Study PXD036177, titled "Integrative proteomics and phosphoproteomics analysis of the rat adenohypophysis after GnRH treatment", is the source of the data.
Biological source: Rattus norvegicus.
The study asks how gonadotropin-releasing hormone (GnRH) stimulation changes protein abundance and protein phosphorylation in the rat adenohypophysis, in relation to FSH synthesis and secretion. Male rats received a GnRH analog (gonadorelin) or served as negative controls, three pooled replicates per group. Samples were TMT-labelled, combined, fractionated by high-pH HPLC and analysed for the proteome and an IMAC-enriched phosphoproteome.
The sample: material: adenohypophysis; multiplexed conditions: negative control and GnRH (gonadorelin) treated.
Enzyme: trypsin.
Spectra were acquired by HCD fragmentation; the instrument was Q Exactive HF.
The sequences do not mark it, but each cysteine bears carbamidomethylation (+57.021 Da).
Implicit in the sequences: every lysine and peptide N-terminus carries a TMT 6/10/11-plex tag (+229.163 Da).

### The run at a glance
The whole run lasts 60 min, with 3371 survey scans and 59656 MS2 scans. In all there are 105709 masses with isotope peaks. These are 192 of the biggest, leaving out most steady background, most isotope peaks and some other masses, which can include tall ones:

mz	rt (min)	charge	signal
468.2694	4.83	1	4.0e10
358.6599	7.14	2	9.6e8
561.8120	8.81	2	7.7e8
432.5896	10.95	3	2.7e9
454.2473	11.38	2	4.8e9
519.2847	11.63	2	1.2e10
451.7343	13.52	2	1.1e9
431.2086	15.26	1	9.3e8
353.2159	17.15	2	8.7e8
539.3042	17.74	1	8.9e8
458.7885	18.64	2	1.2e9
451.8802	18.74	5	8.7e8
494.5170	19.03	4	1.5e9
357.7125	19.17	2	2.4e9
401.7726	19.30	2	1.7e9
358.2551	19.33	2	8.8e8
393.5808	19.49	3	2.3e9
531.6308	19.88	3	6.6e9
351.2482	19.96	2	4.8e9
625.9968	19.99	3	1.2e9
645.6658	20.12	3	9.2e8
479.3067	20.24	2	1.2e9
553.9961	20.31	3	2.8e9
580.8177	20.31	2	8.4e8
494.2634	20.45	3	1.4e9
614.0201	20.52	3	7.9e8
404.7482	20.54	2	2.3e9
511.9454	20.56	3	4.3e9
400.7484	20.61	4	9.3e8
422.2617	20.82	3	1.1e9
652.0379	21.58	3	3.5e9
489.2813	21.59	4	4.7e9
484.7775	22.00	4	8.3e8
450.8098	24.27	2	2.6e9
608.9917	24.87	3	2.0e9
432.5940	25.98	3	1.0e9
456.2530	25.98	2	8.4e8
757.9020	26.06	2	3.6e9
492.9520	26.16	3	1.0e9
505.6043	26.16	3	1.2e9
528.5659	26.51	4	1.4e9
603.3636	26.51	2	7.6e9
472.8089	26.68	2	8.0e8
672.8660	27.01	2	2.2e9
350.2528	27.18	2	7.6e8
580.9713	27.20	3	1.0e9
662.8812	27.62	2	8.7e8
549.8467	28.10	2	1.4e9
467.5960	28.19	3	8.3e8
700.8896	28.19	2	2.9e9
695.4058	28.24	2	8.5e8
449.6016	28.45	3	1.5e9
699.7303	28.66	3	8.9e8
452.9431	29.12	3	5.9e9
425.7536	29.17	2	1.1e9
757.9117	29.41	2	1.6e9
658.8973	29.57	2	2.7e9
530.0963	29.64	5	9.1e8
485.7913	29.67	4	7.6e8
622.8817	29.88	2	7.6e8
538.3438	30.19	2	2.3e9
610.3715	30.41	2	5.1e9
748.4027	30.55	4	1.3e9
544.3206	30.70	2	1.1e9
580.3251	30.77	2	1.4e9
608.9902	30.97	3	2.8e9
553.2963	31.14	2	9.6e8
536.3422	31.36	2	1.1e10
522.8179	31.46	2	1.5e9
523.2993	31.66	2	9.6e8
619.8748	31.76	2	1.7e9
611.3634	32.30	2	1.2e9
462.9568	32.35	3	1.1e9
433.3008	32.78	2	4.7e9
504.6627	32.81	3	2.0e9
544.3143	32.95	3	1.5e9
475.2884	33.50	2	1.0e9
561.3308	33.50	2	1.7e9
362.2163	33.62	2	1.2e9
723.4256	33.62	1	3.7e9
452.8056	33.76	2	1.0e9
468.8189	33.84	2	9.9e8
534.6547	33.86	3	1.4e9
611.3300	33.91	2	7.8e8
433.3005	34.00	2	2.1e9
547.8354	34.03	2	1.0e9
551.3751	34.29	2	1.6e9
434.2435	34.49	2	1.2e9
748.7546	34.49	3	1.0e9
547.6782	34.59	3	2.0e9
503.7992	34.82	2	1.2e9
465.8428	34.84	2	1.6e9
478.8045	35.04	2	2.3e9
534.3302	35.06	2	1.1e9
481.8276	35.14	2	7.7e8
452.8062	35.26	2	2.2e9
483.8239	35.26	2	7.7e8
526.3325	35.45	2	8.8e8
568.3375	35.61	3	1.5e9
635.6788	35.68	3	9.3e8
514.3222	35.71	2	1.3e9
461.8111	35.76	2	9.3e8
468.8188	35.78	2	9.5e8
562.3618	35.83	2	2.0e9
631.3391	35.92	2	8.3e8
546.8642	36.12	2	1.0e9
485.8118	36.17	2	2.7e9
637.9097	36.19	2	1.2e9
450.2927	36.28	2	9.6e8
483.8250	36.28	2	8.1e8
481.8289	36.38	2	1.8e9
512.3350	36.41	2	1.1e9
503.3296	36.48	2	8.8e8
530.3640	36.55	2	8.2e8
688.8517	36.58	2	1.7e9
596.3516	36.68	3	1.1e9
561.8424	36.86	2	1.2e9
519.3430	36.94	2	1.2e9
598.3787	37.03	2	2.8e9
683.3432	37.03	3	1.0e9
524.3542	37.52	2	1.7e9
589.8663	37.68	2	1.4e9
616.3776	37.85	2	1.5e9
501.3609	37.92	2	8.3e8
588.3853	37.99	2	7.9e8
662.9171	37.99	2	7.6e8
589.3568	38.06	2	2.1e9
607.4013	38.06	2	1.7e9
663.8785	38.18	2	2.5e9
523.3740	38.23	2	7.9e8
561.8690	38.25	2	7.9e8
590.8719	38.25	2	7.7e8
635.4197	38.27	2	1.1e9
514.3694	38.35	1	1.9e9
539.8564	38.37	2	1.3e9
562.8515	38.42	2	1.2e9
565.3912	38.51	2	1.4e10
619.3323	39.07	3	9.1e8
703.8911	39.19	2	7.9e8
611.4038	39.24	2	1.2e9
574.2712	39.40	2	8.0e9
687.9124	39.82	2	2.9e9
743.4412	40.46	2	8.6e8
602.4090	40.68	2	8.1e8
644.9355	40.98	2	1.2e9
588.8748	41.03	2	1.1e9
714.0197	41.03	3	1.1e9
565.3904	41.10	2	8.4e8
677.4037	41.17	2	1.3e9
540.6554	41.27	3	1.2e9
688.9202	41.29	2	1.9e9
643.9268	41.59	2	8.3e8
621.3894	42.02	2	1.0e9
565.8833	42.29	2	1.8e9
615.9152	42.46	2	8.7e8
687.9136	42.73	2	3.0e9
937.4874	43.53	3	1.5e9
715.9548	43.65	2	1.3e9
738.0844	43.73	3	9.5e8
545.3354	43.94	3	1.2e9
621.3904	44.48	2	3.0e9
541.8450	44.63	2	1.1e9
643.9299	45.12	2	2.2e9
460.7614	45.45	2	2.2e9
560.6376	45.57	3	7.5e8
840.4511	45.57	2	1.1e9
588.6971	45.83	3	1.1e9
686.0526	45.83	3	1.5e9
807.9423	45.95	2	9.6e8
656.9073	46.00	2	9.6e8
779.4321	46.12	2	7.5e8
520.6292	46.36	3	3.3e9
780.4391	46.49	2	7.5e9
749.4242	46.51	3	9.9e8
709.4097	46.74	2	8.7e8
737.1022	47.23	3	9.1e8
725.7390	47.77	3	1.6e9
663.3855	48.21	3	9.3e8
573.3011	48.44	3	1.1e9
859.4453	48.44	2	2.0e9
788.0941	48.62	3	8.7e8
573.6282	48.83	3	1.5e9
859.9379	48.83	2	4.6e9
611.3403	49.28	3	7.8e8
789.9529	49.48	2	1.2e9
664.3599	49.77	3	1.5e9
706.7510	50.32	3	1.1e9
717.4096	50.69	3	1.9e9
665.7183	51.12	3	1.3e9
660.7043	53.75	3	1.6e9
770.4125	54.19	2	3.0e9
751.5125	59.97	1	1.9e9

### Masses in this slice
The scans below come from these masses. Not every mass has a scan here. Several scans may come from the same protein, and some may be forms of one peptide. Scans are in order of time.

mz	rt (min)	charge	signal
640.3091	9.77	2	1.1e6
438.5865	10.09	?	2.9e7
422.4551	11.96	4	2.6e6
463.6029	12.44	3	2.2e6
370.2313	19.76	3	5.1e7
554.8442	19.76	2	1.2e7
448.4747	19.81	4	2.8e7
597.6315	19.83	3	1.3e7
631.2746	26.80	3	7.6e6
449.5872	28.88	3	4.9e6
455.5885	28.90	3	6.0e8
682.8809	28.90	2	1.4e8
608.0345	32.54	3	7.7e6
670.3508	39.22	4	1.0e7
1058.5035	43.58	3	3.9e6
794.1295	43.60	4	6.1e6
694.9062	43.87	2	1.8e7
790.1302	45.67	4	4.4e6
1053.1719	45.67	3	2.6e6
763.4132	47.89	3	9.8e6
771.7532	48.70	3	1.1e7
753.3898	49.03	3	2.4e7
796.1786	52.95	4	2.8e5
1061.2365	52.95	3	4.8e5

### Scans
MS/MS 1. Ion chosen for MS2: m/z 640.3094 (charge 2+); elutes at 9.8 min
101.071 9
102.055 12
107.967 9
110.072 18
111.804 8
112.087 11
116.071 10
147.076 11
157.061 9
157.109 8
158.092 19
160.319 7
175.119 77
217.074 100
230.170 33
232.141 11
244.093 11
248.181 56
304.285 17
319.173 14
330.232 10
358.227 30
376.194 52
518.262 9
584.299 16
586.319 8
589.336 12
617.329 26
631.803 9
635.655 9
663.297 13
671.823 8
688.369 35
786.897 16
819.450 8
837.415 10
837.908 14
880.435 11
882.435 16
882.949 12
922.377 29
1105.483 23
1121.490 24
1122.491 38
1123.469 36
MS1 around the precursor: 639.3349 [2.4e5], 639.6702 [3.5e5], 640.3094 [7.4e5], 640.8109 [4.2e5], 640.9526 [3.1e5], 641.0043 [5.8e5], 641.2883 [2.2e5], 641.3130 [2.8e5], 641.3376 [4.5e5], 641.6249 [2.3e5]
Assigned peaks: 175.119 (y1), 663.297 (y5), 922.377 (y7), 358.227 (b1), 518.262 (b2), 617.329 (b3), 688.369 (b4), 1105.483 (b7), 157.109 (y1-H2O), 158.092 (y1-NH3), 330.232 (a1), 589.336 (a3), 631.803 (prec-NH3++), 101.071 (Imm-Q), 102.055 (Imm-E), 112.087 (Imm-R-NH3), 230.170 (tag ion)
First choice: QCVACQER - fairly high
Source protein: Unk like zinc finger (Unkl, D4A3S7)

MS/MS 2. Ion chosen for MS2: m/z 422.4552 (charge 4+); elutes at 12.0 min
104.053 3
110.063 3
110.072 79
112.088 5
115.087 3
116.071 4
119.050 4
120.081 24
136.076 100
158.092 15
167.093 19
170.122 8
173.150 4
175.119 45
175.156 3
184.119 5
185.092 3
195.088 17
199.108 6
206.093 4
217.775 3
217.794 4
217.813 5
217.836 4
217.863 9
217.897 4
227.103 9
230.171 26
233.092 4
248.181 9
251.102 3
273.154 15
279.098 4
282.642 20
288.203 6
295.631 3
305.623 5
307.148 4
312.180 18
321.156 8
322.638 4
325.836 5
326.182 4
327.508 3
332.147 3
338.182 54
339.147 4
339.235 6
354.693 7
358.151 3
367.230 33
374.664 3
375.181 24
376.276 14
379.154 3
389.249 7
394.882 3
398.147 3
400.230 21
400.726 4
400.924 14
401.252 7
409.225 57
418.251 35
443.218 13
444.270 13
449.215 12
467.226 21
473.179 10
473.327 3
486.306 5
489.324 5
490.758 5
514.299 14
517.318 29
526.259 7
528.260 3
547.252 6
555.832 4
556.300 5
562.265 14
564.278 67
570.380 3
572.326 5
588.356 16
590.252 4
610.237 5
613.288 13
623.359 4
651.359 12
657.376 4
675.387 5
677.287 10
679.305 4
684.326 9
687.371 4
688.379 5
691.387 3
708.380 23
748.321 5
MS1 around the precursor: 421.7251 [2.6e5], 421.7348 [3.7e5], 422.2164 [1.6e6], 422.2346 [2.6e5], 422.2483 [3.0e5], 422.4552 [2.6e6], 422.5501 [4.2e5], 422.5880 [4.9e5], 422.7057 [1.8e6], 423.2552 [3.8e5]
Assigned peaks: 175.119 (y1), 338.182 (y2), 467.226 (y3), 564.278 (y4), 282.642 (y4++), 679.305 (y5), 367.230 (b1), 184.119 (b1++), 514.299 (b2), 651.359 (b3), 326.182 (b3++), 217.794 (b3+++), 708.380 (b4), 354.693 (b4++), 562.265 (b7++), 375.181 (b7+++), 158.092 (y1-NH3), 321.156 (y2-NH3), 449.215 (y3-H2O), 547.252 (y4-NH3), 339.235 (a1), 486.306 (a2), 623.359 (a3), 167.093 (int HG-CO), 195.088 (int HG), 199.108 (int PE-CO), 227.103 (int PE), 251.102 (int YD-CO), 279.098 (int YD), 332.147 (int HGH), 358.151 (int GHY), 473.179 (int GHYD), 110.072 (Imm-H), 112.088 (Imm-R-NH3), 120.081 (Imm-F), 136.076 (Imm-Y), 230.171 (tag ion)
First choice: HFHGHYDPEYR - high
Source protein: BCLAF1 and THRAP3 family member 3 (Bclaf3, B2GUW9)
Probably co-isolated: STVASM[Oxidation]MHR, 3+, precursor 422.22. Ions: 312.180 (y2), 418.251 (b2), 443.218 (y3), 517.318 (b3), 588.356 (b4), 590.252 (y4), 675.387 (b5), 677.287 (y5), 748.321 (y6)

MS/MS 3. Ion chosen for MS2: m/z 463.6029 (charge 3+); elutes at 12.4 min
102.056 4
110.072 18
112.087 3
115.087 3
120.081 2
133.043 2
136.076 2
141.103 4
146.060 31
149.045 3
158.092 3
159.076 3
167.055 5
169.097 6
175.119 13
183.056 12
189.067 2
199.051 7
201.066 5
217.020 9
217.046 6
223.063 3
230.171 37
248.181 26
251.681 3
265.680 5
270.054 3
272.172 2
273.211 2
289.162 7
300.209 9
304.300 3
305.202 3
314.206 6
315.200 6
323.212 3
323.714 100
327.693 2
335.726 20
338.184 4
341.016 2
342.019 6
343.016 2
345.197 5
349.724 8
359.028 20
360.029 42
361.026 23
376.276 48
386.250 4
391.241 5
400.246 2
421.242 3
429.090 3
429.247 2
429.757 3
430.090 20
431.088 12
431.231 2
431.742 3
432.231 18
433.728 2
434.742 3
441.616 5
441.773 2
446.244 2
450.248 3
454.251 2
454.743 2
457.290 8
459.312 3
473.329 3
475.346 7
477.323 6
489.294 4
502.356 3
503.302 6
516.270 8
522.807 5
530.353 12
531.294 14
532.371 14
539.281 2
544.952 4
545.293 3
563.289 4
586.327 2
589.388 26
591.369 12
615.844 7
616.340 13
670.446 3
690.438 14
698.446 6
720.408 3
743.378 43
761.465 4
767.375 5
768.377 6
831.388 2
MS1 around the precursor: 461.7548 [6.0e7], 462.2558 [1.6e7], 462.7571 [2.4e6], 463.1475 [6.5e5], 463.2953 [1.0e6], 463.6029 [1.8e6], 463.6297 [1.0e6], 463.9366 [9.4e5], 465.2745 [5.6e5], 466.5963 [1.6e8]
Assigned peaks: 376.276 (y1), 532.371 (y2), 323.714 (y3++), 429.757 (y5++), 522.807 (y7++), 345.197 (b1), 432.231 (b2), 531.294 (b3), 743.378 (b5), 315.200 (y3-NH3++), 421.242 (y5-NH3++), 503.302 (a3), 112.087 (Imm-R-NH3), 230.171 (tag ion)
First choice: DSVPDNRK - high
Source protein: RNA transcription, translation and transport factor protein (Rtraf, Q6QI16)

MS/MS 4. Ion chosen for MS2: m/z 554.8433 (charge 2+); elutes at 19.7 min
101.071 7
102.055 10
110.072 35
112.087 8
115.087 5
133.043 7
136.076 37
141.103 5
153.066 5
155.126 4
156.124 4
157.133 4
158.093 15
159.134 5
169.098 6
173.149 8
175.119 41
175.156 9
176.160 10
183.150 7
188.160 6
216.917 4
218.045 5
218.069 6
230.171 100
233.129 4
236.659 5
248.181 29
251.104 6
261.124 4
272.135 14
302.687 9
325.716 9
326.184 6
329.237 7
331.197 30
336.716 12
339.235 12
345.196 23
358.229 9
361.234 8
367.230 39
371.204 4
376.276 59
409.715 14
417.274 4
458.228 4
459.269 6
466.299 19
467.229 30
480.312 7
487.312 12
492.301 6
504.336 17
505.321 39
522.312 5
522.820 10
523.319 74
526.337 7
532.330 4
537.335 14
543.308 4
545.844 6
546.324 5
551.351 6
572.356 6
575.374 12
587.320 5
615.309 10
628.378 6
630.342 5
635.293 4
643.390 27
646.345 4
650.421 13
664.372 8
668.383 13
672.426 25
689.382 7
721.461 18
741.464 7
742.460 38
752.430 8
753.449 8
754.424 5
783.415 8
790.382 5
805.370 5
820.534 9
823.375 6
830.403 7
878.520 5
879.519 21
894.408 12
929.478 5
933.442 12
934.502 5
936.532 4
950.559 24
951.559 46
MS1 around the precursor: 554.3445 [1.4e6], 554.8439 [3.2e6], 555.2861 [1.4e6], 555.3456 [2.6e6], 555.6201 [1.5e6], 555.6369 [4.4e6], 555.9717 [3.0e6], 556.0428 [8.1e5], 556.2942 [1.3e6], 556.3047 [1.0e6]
Assigned peaks: 175.119 (y1), 459.269 (y5), 572.356 (y6), 643.390 (y7), 742.460 (y8), 367.230 (b1), 466.299 (b2), 537.335 (b3), 650.421 (b4), 325.716 (b4++), 721.461 (b5), 361.234 (b5++), 820.534 (b6), 158.093 (y1-NH3), 272.135 (y3-NH3), 371.204 (y4-NH3), 339.235 (a1), 545.844 (prec-H2O++), 546.324 (prec-NH3++), 110.072 (Imm-H), 112.087 (Imm-R-NH3), 230.171 (tag ion)
First choice: HVALAVGGR - high
Source protein: NudC domain-containing protein 2 (Nudcd2, Q5M823)
Probably co-isolated: M[Oxidation]EESTAVPAQK, 3+, precursor 555.64. Ions: 376.276 (y1), 504.336 (y2), 575.374 (y3), 635.293 (b3), 672.426 (y4), 823.375 (b5), 894.408 (b6)

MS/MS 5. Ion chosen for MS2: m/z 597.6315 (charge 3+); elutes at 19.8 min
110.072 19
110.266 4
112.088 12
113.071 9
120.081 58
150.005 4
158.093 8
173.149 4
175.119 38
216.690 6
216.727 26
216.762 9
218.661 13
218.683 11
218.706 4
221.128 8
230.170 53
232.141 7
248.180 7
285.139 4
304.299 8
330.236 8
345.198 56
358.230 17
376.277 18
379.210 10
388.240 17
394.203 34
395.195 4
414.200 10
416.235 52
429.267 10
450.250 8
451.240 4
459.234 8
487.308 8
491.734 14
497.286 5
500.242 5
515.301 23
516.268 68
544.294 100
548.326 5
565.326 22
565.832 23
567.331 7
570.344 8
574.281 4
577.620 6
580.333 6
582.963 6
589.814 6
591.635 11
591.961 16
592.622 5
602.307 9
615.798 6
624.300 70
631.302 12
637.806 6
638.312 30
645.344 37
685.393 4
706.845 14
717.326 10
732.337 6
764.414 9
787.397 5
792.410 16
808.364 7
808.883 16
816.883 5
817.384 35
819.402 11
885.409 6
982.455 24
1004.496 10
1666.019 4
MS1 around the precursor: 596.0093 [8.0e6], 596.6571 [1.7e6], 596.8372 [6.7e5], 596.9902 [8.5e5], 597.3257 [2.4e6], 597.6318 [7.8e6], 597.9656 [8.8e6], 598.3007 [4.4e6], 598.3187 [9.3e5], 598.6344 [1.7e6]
Assigned peaks: 175.119 (y1), 232.141 (y2), 379.210 (y3), 516.268 (y4), 631.302 (y5), 787.397 (y6), 394.203 (y6++), 500.242 (y8++), 624.300 (y10++), 717.326 (y12++), 358.230 (b1), 429.267 (b2), 544.294 (b3), 645.344 (b4), 792.410 (b5), 1004.496 (b7), 638.312 (b9++), 706.845 (b10++), 808.883 (b12++), 158.093 (y1-NH3), 982.455 (y8-NH3), 491.734 (y8-NH3++), 330.236 (a1), 764.414 (a5), 591.961 (prec-NH3+++), 110.072 (Imm-H), 112.088 (Imm-R-NH3), 120.081 (Imm-F), 230.170 (tag ion)
First choice: QADTFPDRDHFGR - high
Source protein: Methylcrotonoyl-CoA carboxylase beta chain, mitochondrial (Mccc2, Q5XIT9)

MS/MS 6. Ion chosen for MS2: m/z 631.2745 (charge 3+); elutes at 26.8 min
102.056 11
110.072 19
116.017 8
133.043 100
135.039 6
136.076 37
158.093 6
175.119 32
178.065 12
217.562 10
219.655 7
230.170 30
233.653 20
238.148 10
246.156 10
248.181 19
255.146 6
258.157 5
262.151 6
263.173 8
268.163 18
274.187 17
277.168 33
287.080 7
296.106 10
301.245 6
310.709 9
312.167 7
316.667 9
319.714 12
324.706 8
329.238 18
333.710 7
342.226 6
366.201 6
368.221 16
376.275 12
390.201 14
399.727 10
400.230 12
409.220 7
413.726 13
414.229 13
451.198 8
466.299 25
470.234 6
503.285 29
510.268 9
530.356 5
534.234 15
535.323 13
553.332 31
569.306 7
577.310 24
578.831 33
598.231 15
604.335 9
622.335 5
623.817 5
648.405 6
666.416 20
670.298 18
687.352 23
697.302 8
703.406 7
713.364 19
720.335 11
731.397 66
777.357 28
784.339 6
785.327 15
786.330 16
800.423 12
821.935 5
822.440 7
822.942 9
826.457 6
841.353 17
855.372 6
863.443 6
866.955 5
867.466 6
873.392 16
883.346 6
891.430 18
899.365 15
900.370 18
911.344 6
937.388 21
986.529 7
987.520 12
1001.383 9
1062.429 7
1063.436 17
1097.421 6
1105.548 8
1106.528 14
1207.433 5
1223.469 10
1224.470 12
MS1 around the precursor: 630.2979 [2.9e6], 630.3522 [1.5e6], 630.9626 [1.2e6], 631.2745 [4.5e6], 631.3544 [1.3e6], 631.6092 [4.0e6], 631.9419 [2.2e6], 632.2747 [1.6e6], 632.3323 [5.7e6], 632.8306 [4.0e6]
Assigned peaks: 175.119 (y1), 451.198 (y3), 598.231 (y4), 697.302 (y5), 784.339 (y6), 841.353 (y7), 1001.383 (y8), 390.201 (b1), 503.285 (b2), 731.397 (b4), 891.430 (b5), 158.093 (y1-NH3), 258.157 (y2-CH4SO), 534.234 (y4-CH4SO), 720.335 (y6-CH4SO), 777.357 (y7-CH4SO), 937.388 (y8-CH4SO), 1097.421 (y9-CH4SO), 604.335 (a3), 703.406 (a4), 102.056 (Imm-E), 133.043 (Imm-C(cam)), 230.170 (tag ion)
First choice: CIEVCCGSVM[Oxidation]EM[Oxidation]R - high
Source protein: Sodium/potassium-transporting ATPase subunit alpha-1 (Atp1a1, P06685)
Probably co-isolated: VHSLCYNDCTFSR, 3+, precursor 629.96. Ions: 262.151 (y2), 409.220 (y3), 466.299 (b2), 510.268 (y4), 553.332 (b3), 666.416 (b4), 670.298 (y5), 785.327 (y6), 899.365 (y7), 1062.429 (y8)

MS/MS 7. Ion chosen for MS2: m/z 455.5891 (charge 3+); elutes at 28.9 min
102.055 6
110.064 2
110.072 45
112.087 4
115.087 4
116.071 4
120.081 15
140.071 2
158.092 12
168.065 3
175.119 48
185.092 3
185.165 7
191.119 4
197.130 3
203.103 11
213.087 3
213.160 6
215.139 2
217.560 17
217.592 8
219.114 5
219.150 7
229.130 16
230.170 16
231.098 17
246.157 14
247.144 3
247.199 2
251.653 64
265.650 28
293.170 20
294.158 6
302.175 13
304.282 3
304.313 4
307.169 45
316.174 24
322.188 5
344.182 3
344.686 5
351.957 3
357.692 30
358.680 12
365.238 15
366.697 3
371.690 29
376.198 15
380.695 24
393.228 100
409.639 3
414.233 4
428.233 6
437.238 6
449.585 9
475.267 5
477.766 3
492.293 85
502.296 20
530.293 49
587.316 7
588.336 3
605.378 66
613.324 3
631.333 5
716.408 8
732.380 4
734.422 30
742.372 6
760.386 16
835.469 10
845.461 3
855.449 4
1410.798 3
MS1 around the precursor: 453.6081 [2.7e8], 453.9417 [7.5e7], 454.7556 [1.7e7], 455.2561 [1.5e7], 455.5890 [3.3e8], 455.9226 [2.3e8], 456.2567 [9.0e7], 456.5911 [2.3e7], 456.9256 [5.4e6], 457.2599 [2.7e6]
Assigned peaks: 175.119 (y1), 246.157 (y2), 492.293 (y4), 605.378 (y5), 734.422 (y6), 835.469 (y7), 530.293 (b2), 265.650 (b2++), 316.174 (b3++), 760.386 (b4), 380.695 (b4++), 437.238 (b5++), 158.092 (y1-NH3), 229.130 (y2-NH3), 376.198 (y3-NH3), 475.267 (y4-NH3), 716.408 (y6-H2O), 613.324 (b3-H2O), 307.169 (b3-H2O++), 742.372 (b4-H2O), 371.690 (b4-H2O++), 855.449 (b5-H2O), 428.233 (b5-H2O++), 477.766 (b6-H2O++), 365.238 (a1), 502.296 (a2), 449.585 (prec-H2O+++), 185.165 (int IV-CO), 191.119 (int FA-CO), 203.103 (int TE-CO), 213.087 (int TE-H2O), 213.160 (int IV), 219.114 (int FA), 219.150 (int VF-CO), 231.098 (int TE), 247.144 (int VF), 344.182 (int TEI), 102.055 (Imm-E), 110.072 (Imm-H), 112.087 (Imm-R-NH3), 120.081 (Imm-F), 230.170 (tag ion)
First choice: YHTEIVFAR - high
Source protein: Sodium/potassium-transporting ATPase subunit alpha-1 (Atp1a1, P06685)

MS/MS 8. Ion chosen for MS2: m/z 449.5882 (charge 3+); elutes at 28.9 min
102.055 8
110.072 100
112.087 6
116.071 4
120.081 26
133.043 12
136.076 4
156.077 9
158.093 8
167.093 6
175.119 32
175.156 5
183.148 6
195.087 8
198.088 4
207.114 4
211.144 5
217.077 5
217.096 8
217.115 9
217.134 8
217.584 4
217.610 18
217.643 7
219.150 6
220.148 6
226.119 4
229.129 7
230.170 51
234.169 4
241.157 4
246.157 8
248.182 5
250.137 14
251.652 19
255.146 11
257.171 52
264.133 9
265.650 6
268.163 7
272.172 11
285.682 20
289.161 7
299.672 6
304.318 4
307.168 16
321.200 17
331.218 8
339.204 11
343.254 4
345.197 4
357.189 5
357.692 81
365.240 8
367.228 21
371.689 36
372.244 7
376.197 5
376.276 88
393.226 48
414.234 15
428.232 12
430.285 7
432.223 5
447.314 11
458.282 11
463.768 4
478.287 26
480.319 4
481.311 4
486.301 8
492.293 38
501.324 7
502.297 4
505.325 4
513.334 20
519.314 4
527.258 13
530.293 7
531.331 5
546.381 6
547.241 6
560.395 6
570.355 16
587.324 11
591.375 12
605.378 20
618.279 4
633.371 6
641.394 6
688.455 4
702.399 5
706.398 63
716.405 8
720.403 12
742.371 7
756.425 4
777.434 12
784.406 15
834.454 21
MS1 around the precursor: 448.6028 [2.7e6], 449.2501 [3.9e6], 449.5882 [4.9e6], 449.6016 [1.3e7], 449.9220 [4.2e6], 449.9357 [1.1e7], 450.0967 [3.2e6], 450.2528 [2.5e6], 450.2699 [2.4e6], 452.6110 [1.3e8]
Compared with scan 7, this peptide measures about 18.00 Da lighter. Recurring here: that scan's b2, b2++, y1, y2, y4 and y5. Moved by the same mass, divided by the ion's charge: scan 7's b3++ to 307.168, b4 to 742.371, b4++ to 371.689, b5++ to 428.232.
Assigned peaks: 175.119 (y1), 246.157 (y2), 393.226 (y3), 492.293 (y4), 605.378 (y5), 530.293 (b2), 265.650 (b2++), 307.168 (b3++), 742.371 (b4), 371.689 (b4++), 428.232 (b5++), 158.093 (y1-NH3), 229.129 (y2-NH3), 376.197 (y3-NH3), 716.405 (y6-H2O), 365.240 (a1), 502.297 (a2), 102.055 (Imm-E), 110.072 (Imm-H), 112.087 (Imm-R-NH3), 120.081 (Imm-F), 136.076 (Imm-Y), 230.170 (tag ion)
First choice: YHT[Dehydrated]EIVFAR - medium; alternatively YHTE[Dehydrated]IVFAR - very low
Source protein: Sodium/potassium-transporting ATPase subunit alpha-1 (Atp1a1, P06685)

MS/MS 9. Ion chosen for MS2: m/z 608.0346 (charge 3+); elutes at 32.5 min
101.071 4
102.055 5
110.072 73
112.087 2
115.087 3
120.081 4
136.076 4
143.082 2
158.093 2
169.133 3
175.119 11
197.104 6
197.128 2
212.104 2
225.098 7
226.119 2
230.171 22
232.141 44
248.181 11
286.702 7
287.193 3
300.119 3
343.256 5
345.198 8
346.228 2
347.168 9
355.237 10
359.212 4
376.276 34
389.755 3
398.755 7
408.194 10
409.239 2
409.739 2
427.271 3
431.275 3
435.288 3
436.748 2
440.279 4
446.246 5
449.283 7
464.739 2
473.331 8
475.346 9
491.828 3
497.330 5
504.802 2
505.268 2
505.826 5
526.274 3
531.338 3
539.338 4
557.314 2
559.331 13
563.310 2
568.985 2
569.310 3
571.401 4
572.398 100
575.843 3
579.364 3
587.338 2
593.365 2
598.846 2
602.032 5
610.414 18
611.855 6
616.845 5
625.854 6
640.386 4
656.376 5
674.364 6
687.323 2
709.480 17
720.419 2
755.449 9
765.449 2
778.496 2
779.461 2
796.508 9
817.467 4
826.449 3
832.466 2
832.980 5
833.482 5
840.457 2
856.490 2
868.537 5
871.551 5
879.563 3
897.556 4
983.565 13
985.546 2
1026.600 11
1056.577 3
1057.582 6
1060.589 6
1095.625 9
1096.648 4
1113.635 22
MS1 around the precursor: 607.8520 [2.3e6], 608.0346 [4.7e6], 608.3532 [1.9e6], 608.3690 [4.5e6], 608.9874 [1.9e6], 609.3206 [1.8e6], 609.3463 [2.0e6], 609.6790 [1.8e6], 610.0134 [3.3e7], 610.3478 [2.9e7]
Assigned peaks: 376.276 (y1), 475.346 (y2), 572.398 (y3), 286.702 (y3++), 355.237 (y4++), 398.755 (y5++), 557.314 (y8++), 287.193 (b1), 497.330 (b3), 610.414 (b4), 709.480 (b5), 796.508 (b6), 897.556 (b7), 1026.600 (b8), 1113.635 (b9), 625.854 (b10++), 779.461 (y5-NH3), 778.496 (b6-H2O), 879.563 (b7-H2O), 1095.625 (b9-H2O), 616.845 (b10-H2O++), 602.032 (prec-H2O+++), 169.133 (int PV-CO), 197.104 (int SH-CO), 197.128 (int PV), 225.098 (int SH), 102.055 (Imm-E), 110.072 (Imm-H), 230.171 (tag ion)
First choice: GPLLVSTESHPVK - high
Source protein: Ribosomal RNA-processing protein 7 homolog A (Rrp7a, D4AE65)

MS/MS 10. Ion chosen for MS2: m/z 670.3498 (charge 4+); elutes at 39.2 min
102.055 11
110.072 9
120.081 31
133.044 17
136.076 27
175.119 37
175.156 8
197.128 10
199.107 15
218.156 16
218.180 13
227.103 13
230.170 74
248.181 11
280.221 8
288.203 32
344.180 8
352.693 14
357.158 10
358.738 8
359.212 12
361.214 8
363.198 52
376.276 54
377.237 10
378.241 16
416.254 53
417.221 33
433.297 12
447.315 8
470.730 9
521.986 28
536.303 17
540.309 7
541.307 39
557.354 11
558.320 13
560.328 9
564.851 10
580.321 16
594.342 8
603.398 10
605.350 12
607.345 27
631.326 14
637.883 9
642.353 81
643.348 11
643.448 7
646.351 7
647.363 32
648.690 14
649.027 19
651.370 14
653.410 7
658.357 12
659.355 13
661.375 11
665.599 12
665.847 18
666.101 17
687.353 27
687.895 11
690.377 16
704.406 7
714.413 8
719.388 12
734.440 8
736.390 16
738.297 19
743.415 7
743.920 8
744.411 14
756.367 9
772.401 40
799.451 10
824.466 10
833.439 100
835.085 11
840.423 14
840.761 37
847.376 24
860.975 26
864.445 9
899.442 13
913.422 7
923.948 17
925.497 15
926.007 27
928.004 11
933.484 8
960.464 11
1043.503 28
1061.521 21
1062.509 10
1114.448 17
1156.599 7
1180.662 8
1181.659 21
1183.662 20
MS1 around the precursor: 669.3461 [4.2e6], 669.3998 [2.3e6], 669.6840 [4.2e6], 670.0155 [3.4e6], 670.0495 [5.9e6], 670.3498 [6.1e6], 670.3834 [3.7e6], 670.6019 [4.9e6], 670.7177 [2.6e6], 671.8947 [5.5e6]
Assigned peaks: none made
First choice: not identified

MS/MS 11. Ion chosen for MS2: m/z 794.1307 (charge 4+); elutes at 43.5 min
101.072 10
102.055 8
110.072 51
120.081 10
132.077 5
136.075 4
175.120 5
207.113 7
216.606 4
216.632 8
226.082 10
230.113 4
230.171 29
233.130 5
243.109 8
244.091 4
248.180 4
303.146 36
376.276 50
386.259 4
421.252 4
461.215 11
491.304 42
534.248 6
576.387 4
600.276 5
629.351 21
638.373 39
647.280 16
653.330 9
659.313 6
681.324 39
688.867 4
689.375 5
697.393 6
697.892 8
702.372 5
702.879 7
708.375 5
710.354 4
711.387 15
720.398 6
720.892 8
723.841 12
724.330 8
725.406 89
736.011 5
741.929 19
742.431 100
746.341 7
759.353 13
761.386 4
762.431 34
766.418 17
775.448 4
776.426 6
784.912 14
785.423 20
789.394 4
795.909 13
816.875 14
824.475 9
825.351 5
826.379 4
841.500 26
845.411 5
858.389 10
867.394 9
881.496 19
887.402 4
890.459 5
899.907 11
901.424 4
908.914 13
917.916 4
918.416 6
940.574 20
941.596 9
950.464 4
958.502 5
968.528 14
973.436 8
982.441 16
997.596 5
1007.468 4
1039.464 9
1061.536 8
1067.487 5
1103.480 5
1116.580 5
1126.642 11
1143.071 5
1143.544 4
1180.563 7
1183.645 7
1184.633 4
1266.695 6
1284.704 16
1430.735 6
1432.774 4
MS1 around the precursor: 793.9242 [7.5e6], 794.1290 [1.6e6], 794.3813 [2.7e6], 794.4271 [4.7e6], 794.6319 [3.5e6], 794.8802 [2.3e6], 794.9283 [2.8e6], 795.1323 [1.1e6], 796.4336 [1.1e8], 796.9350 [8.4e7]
Assigned peaks: 376.276 (y1), 491.304 (y2), 638.373 (y3), 725.406 (y4), 824.475 (y5), 881.496 (y6), 968.528 (y7), 710.354 (b3), 1067.487 (b6), 1180.563 (b7), 659.313 (b8++), 723.841 (b9++), 759.353 (b10++), 816.875 (b11++), 867.394 (b12++), 917.916 (b13++), 982.441 (b14++), 1039.464 (b15++), 1103.480 (b16++), 708.375 (y4-NH3), 761.386 (b4-CH4SO), 858.389 (b12-H2O++), 908.914 (b13-H2O++), 973.436 (b14-H2O++), 101.072 (Imm-Q), 102.055 (Imm-E), 110.072 (Imm-H), 120.081 (Imm-F), 230.171 (tag ion), 918.416 (b13++ isotope)
First choice: M[Oxidation]WFDNQIHEADTTENQSGVSFDK - fairly high; alternatively MW[Oxidation]FDNQIHEADTTENQSGVSFDK - very low
Source protein: Sodium/potassium-transporting ATPase subunit alpha-1 (Atp1a1, P06685)

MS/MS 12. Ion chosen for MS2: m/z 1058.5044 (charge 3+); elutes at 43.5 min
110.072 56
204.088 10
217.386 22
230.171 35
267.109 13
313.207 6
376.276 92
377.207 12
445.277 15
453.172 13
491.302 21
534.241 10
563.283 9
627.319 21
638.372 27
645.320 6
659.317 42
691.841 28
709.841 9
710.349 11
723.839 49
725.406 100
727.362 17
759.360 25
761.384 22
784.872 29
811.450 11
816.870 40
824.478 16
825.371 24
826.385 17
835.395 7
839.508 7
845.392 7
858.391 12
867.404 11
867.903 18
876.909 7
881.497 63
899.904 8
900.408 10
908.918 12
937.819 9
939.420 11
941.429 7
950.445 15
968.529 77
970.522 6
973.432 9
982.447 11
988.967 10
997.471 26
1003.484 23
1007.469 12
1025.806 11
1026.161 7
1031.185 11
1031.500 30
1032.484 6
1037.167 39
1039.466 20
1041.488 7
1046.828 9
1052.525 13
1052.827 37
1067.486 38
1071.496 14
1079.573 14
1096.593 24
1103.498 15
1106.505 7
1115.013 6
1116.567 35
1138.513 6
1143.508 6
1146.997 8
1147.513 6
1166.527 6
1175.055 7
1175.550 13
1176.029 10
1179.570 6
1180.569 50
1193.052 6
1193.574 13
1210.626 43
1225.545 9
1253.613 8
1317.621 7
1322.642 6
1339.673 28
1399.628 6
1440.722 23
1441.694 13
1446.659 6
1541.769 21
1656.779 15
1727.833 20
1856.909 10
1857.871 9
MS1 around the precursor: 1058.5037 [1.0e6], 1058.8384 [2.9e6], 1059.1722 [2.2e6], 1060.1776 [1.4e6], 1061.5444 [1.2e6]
The same neutral mass as scan 11, at another charge and at about the same time. The peaks in common include scan 11's b16++, y1, y2, y3, y4, y5, y6 and y7.
Assigned peaks: 376.276 (y1), 491.302 (y2), 638.372 (y3), 725.406 (y4), 824.478 (y5), 881.497 (y6), 968.529 (y7), 1096.593 (y8), 1210.626 (y9), 1339.673 (y10), 1440.722 (y11), 1541.769 (y12), 1656.779 (y13), 1727.833 (y14), 997.471 (y16++), 1175.055 (y19++), 377.207 (b1), 563.283 (b2), 710.349 (b3), 825.371 (b4), 939.420 (b5), 1067.486 (b6), 1180.569 (b7), 1317.621 (b8), 659.317 (b8++), 1446.659 (b9), 723.839 (b9++), 759.360 (b10++), 816.870 (b11++), 867.404 (b12++), 982.447 (b14++), 1039.466 (b15++), 1103.498 (b16++), 1146.997 (b17++), 1399.628 (b22++), 1079.573 (y8-NH3), 1322.642 (y10-NH3), 988.967 (y16-NH3++), 761.384 (b4-CH4SO), 1003.484 (b6-CH4SO), 1116.567 (b7-CH4SO), 858.391 (b12-H2O++), 908.918 (b13-H2O++), 973.432 (b14-H2O++), 1138.513 (b17-NH3++), 1166.527 (b18-H2O++), 1037.167 (prec-CH4SO+++), 1052.827 (prec-NH3+++), 267.109 (int HE), 453.172 (int HEAD), 110.072 (Imm-H), 230.171 (tag ion), 867.903 (b12++ isotope), 1175.550 (y19++ isotope)
First choice: M[Oxidation]WFDNQIHEADTTENQSGVSFDK - high
Source protein: Sodium/potassium-transporting ATPase subunit alpha-1 (Atp1a1, P06685)

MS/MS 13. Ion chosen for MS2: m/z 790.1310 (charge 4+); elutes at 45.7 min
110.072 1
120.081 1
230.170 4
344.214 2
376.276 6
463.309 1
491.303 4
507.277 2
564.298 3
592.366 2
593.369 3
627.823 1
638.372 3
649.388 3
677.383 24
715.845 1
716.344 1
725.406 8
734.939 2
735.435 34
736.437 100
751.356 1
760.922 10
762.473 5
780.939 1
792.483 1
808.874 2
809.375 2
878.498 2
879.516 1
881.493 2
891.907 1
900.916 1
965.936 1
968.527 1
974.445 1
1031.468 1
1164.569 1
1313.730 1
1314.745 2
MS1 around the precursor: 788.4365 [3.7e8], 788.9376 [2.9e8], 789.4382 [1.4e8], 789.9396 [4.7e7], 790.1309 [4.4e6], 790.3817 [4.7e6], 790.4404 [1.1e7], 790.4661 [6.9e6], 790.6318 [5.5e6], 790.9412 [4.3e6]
Compared with scan 12, the neutral mass is about 16.00 Da lighter. Recurring here: scan 12's y1, y2, y3, y4, y6 and y7. Moved by the same mass, divided by the ion's charge: scan 12's b7 to 1164.569, b9++ to 715.845, b10++ to 751.356, b11++ to 808.874, b14++ to 974.445.
Assigned peaks: 376.276 (y1), 491.303 (y2), 638.372 (y3), 725.406 (y4), 881.493 (y6), 968.527 (y7), 1164.569 (b7), 715.845 (b9++), 751.356 (b10++), 808.874 (b11++), 974.445 (b14++), 1031.468 (b15++), 900.916 (b13-H2O++), 965.936 (b14-NH3++), 110.072 (Imm-H), 120.081 (Imm-F), 230.170 (tag ion), 716.344 (b9++ isotope), 809.375 (b11++ isotope)
First choice: MWFDNQIHEADTTENQSGVSFDK - high
Source protein: Sodium/potassium-transporting ATPase subunit alpha-1 (Atp1a1, P06685)

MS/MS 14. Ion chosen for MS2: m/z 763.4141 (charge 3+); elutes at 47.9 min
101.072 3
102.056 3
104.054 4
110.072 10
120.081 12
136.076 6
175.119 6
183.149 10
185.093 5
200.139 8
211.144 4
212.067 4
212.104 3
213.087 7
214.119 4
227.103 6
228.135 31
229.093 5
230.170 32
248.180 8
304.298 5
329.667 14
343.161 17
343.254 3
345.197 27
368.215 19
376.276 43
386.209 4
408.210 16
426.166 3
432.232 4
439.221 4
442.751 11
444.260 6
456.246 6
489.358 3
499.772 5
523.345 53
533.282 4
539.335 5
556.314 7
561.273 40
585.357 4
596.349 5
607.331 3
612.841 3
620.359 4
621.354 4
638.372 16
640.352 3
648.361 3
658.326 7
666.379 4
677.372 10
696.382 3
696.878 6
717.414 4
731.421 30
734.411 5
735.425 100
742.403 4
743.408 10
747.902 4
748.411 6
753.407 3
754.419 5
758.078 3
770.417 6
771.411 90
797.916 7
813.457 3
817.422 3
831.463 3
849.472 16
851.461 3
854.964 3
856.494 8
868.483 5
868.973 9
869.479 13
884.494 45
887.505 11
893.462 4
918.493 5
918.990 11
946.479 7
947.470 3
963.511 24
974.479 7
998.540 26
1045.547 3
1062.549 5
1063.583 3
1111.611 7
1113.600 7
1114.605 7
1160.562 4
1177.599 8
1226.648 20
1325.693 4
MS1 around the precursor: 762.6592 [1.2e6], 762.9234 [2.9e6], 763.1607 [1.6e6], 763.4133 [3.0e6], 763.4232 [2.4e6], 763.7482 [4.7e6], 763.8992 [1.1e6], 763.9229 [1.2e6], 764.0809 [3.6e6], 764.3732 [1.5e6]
Assigned peaks: 376.276 (y1), 523.345 (y2), 638.372 (y3), 735.425 (y4), 368.215 (y4++), 849.472 (y5), 963.511 (y6), 1177.599 (y8), 345.197 (b1), 432.232 (b2), 561.273 (b3), 658.326 (b4), 771.411 (b5), 884.494 (b6), 998.540 (b7), 1111.611 (b8), 1226.648 (b9), 620.359 (y3-H2O), 717.414 (y4-H2O), 831.463 (y5-H2O), 946.479 (y6-NH3), 1045.547 (y7-NH3), 533.282 (a3), 856.494 (a6), 183.149 (int PL-CO), 185.093 (int PD-CO), 200.139 (int IN-CO), 211.144 (int PL), 212.104 (int NP), 213.087 (int PD), 214.119 (int VN), 227.103 (int EP), 228.135 (int IN), 229.093 (int NN), 343.161 (int NLD), 456.246 (int INLD), 666.379 (int PLINLD), 102.056 (Imm-E), 120.081 (Imm-F), 230.170 (tag ion)
First choice: N[Deamidated]SEPLINLDVNNPDFK - high
Source protein: RNA transcription, translation and transport factor protein (Rtraf, Q6QI16)

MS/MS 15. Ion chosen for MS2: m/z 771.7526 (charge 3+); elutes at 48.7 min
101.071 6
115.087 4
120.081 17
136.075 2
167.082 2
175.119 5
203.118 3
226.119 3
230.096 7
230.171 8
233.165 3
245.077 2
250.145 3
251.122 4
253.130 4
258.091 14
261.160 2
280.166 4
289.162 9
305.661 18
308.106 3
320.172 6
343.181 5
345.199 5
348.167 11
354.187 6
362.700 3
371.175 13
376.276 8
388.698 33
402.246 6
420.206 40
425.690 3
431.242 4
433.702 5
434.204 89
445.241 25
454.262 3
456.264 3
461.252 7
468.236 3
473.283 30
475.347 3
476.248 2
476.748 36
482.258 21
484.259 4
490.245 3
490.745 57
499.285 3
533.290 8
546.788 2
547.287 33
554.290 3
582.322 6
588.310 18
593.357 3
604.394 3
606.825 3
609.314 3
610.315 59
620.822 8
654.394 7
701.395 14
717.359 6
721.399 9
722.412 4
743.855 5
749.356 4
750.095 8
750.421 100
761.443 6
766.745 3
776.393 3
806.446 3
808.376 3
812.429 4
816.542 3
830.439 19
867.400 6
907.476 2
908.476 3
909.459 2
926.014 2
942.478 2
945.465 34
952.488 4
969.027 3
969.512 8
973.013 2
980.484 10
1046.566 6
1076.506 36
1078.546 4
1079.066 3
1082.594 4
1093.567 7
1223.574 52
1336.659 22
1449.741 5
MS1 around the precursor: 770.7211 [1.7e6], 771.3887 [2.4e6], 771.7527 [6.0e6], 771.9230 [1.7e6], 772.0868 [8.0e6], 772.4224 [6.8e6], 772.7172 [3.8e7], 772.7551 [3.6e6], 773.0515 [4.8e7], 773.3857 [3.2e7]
Assigned peaks: none made
First choice: unknown

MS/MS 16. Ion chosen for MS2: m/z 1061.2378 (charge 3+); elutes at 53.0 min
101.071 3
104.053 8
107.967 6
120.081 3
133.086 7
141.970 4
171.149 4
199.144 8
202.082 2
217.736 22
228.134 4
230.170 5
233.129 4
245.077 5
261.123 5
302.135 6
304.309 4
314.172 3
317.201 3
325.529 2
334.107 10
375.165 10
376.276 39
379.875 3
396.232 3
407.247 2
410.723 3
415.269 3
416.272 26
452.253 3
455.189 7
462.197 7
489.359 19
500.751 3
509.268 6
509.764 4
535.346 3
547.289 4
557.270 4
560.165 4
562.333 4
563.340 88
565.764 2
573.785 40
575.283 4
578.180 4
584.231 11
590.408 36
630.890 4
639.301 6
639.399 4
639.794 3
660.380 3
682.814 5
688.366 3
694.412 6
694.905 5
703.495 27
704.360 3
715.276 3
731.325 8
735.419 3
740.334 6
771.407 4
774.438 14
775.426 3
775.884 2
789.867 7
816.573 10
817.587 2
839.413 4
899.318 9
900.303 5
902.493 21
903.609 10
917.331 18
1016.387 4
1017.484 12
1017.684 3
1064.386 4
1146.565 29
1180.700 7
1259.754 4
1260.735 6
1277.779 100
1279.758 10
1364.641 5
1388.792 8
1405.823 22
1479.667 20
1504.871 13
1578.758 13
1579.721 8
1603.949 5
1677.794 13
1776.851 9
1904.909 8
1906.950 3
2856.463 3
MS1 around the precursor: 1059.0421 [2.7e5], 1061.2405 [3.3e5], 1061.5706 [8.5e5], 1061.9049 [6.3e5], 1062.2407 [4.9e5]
Assigned peaks: 376.276 (y1), 489.359 (y2), 590.408 (y3), 703.495 (y4), 816.573 (y5), 903.609 (y6), 1180.700 (y8), 1277.779 (y9), 639.399 (y9++), 1405.823 (y10), 1504.871 (y11), 1603.949 (y12), 317.201 (b1), 416.272 (b2), 563.340 (b3), 660.380 (b4), 774.438 (b5), 902.493 (b6), 1146.565 (b8), 1364.641 (b10), 1479.667 (b11), 1578.758 (b12), 1677.794 (b13), 1776.851 (b14), 1904.909 (b15), 1259.754 (y9-H2O), 1260.735 (y9-NH3), 1388.792 (y10-NH3), 694.412 (y10-H2O++), 694.905 (y10-NH3++), 535.346 (a3), 171.149 (int VV-CO), 199.144 (int VV), 202.082 (int NS), 228.134 (int VQ), 233.129 (int PY-CO), 245.077 (int DE), 261.123 (int PY), 302.135 (int SDV), 314.172 (int DVV), 334.107 (int MSD), 375.165 (int PYN), 455.189 (int PNQD), 462.197 (int PYNS), 575.283 (int PYNSL), 584.231 (int PNQDE), 688.366 (int PYNSLL), 715.276 (int PNQDEM), 101.071 (Imm-Q), 104.053 (Imm-M), 120.081 (Imm-F), 230.170 (tag ion)
First choice: SVFPNQDEMSDVVVQPYNSLLTLK - high
Source protein: Tubulin gamma-1 chain (Tubg1, P83888)

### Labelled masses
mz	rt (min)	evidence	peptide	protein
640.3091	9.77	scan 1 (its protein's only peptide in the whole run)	QCVACQER	Unkl (rests on one peptide)
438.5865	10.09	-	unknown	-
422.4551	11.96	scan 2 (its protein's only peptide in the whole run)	HFHGHYDPEYR	Bclaf3 (rests on one peptide)
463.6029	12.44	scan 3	DSVPDNRK	Rtraf
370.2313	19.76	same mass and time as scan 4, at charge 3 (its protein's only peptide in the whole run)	HVALAVGGR	Nudcd2 (rests on one peptide)
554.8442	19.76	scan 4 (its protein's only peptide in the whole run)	HVALAVGGR	Nudcd2 (rests on one peptide)
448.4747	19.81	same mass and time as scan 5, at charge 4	QADTFPDRDHFGR	Mccc2
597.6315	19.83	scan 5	QADTFPDRDHFGR	Mccc2
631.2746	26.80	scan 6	CIEVCCGSVM[Oxidation]EM[Oxidation]R	Atp1a1
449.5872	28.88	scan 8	YHT[Dehydrated]EIVFAR (site uncertain)	Atp1a1
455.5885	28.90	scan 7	YHTEIVFAR	Atp1a1
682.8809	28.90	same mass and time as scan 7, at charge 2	YHTEIVFAR	Atp1a1
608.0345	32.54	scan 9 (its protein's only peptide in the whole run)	GPLLVSTESHPVK	Rrp7a (rests on one peptide)
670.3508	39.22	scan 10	unknown	-
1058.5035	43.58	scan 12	M[Oxidation]WFDNQIHEADTTENQSGVSFDK	Atp1a1
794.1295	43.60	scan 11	M[Oxidation]WFDNQIHEADTTENQSGVSFDK (site uncertain)	Atp1a1
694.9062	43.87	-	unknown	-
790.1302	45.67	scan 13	MWFDNQIHEADTTENQSGVSFDK	Atp1a1
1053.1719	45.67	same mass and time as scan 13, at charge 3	MWFDNQIHEADTTENQSGVSFDK	Atp1a1
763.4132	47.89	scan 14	N[Deamidated]SEPLINLDVNNPDFK	Rtraf
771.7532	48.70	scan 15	unknown	-
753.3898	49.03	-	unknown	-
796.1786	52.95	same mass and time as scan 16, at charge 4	SVFPNQDEMSDVVVQPYNSLLTLK	Tubg1
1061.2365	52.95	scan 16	SVFPNQDEMSDVVVQPYNSLLTLK	Tubg1

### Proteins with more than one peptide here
- Scans 3 and 14: 2 peptides of RNA transcription, translation and transport factor protein (Rtraf, Q6QI16). These scans cover residues 153-160 and 168-183 of its 296 residues.
- Scans 6, 7, 8, 11, 12 and 13: 3 peptides of Sodium/potassium-transporting ATPase subunit alpha-1 (Atp1a1, P06685). These scans cover residues 391-413, 459-471 and 684-692 of its 1023 residues.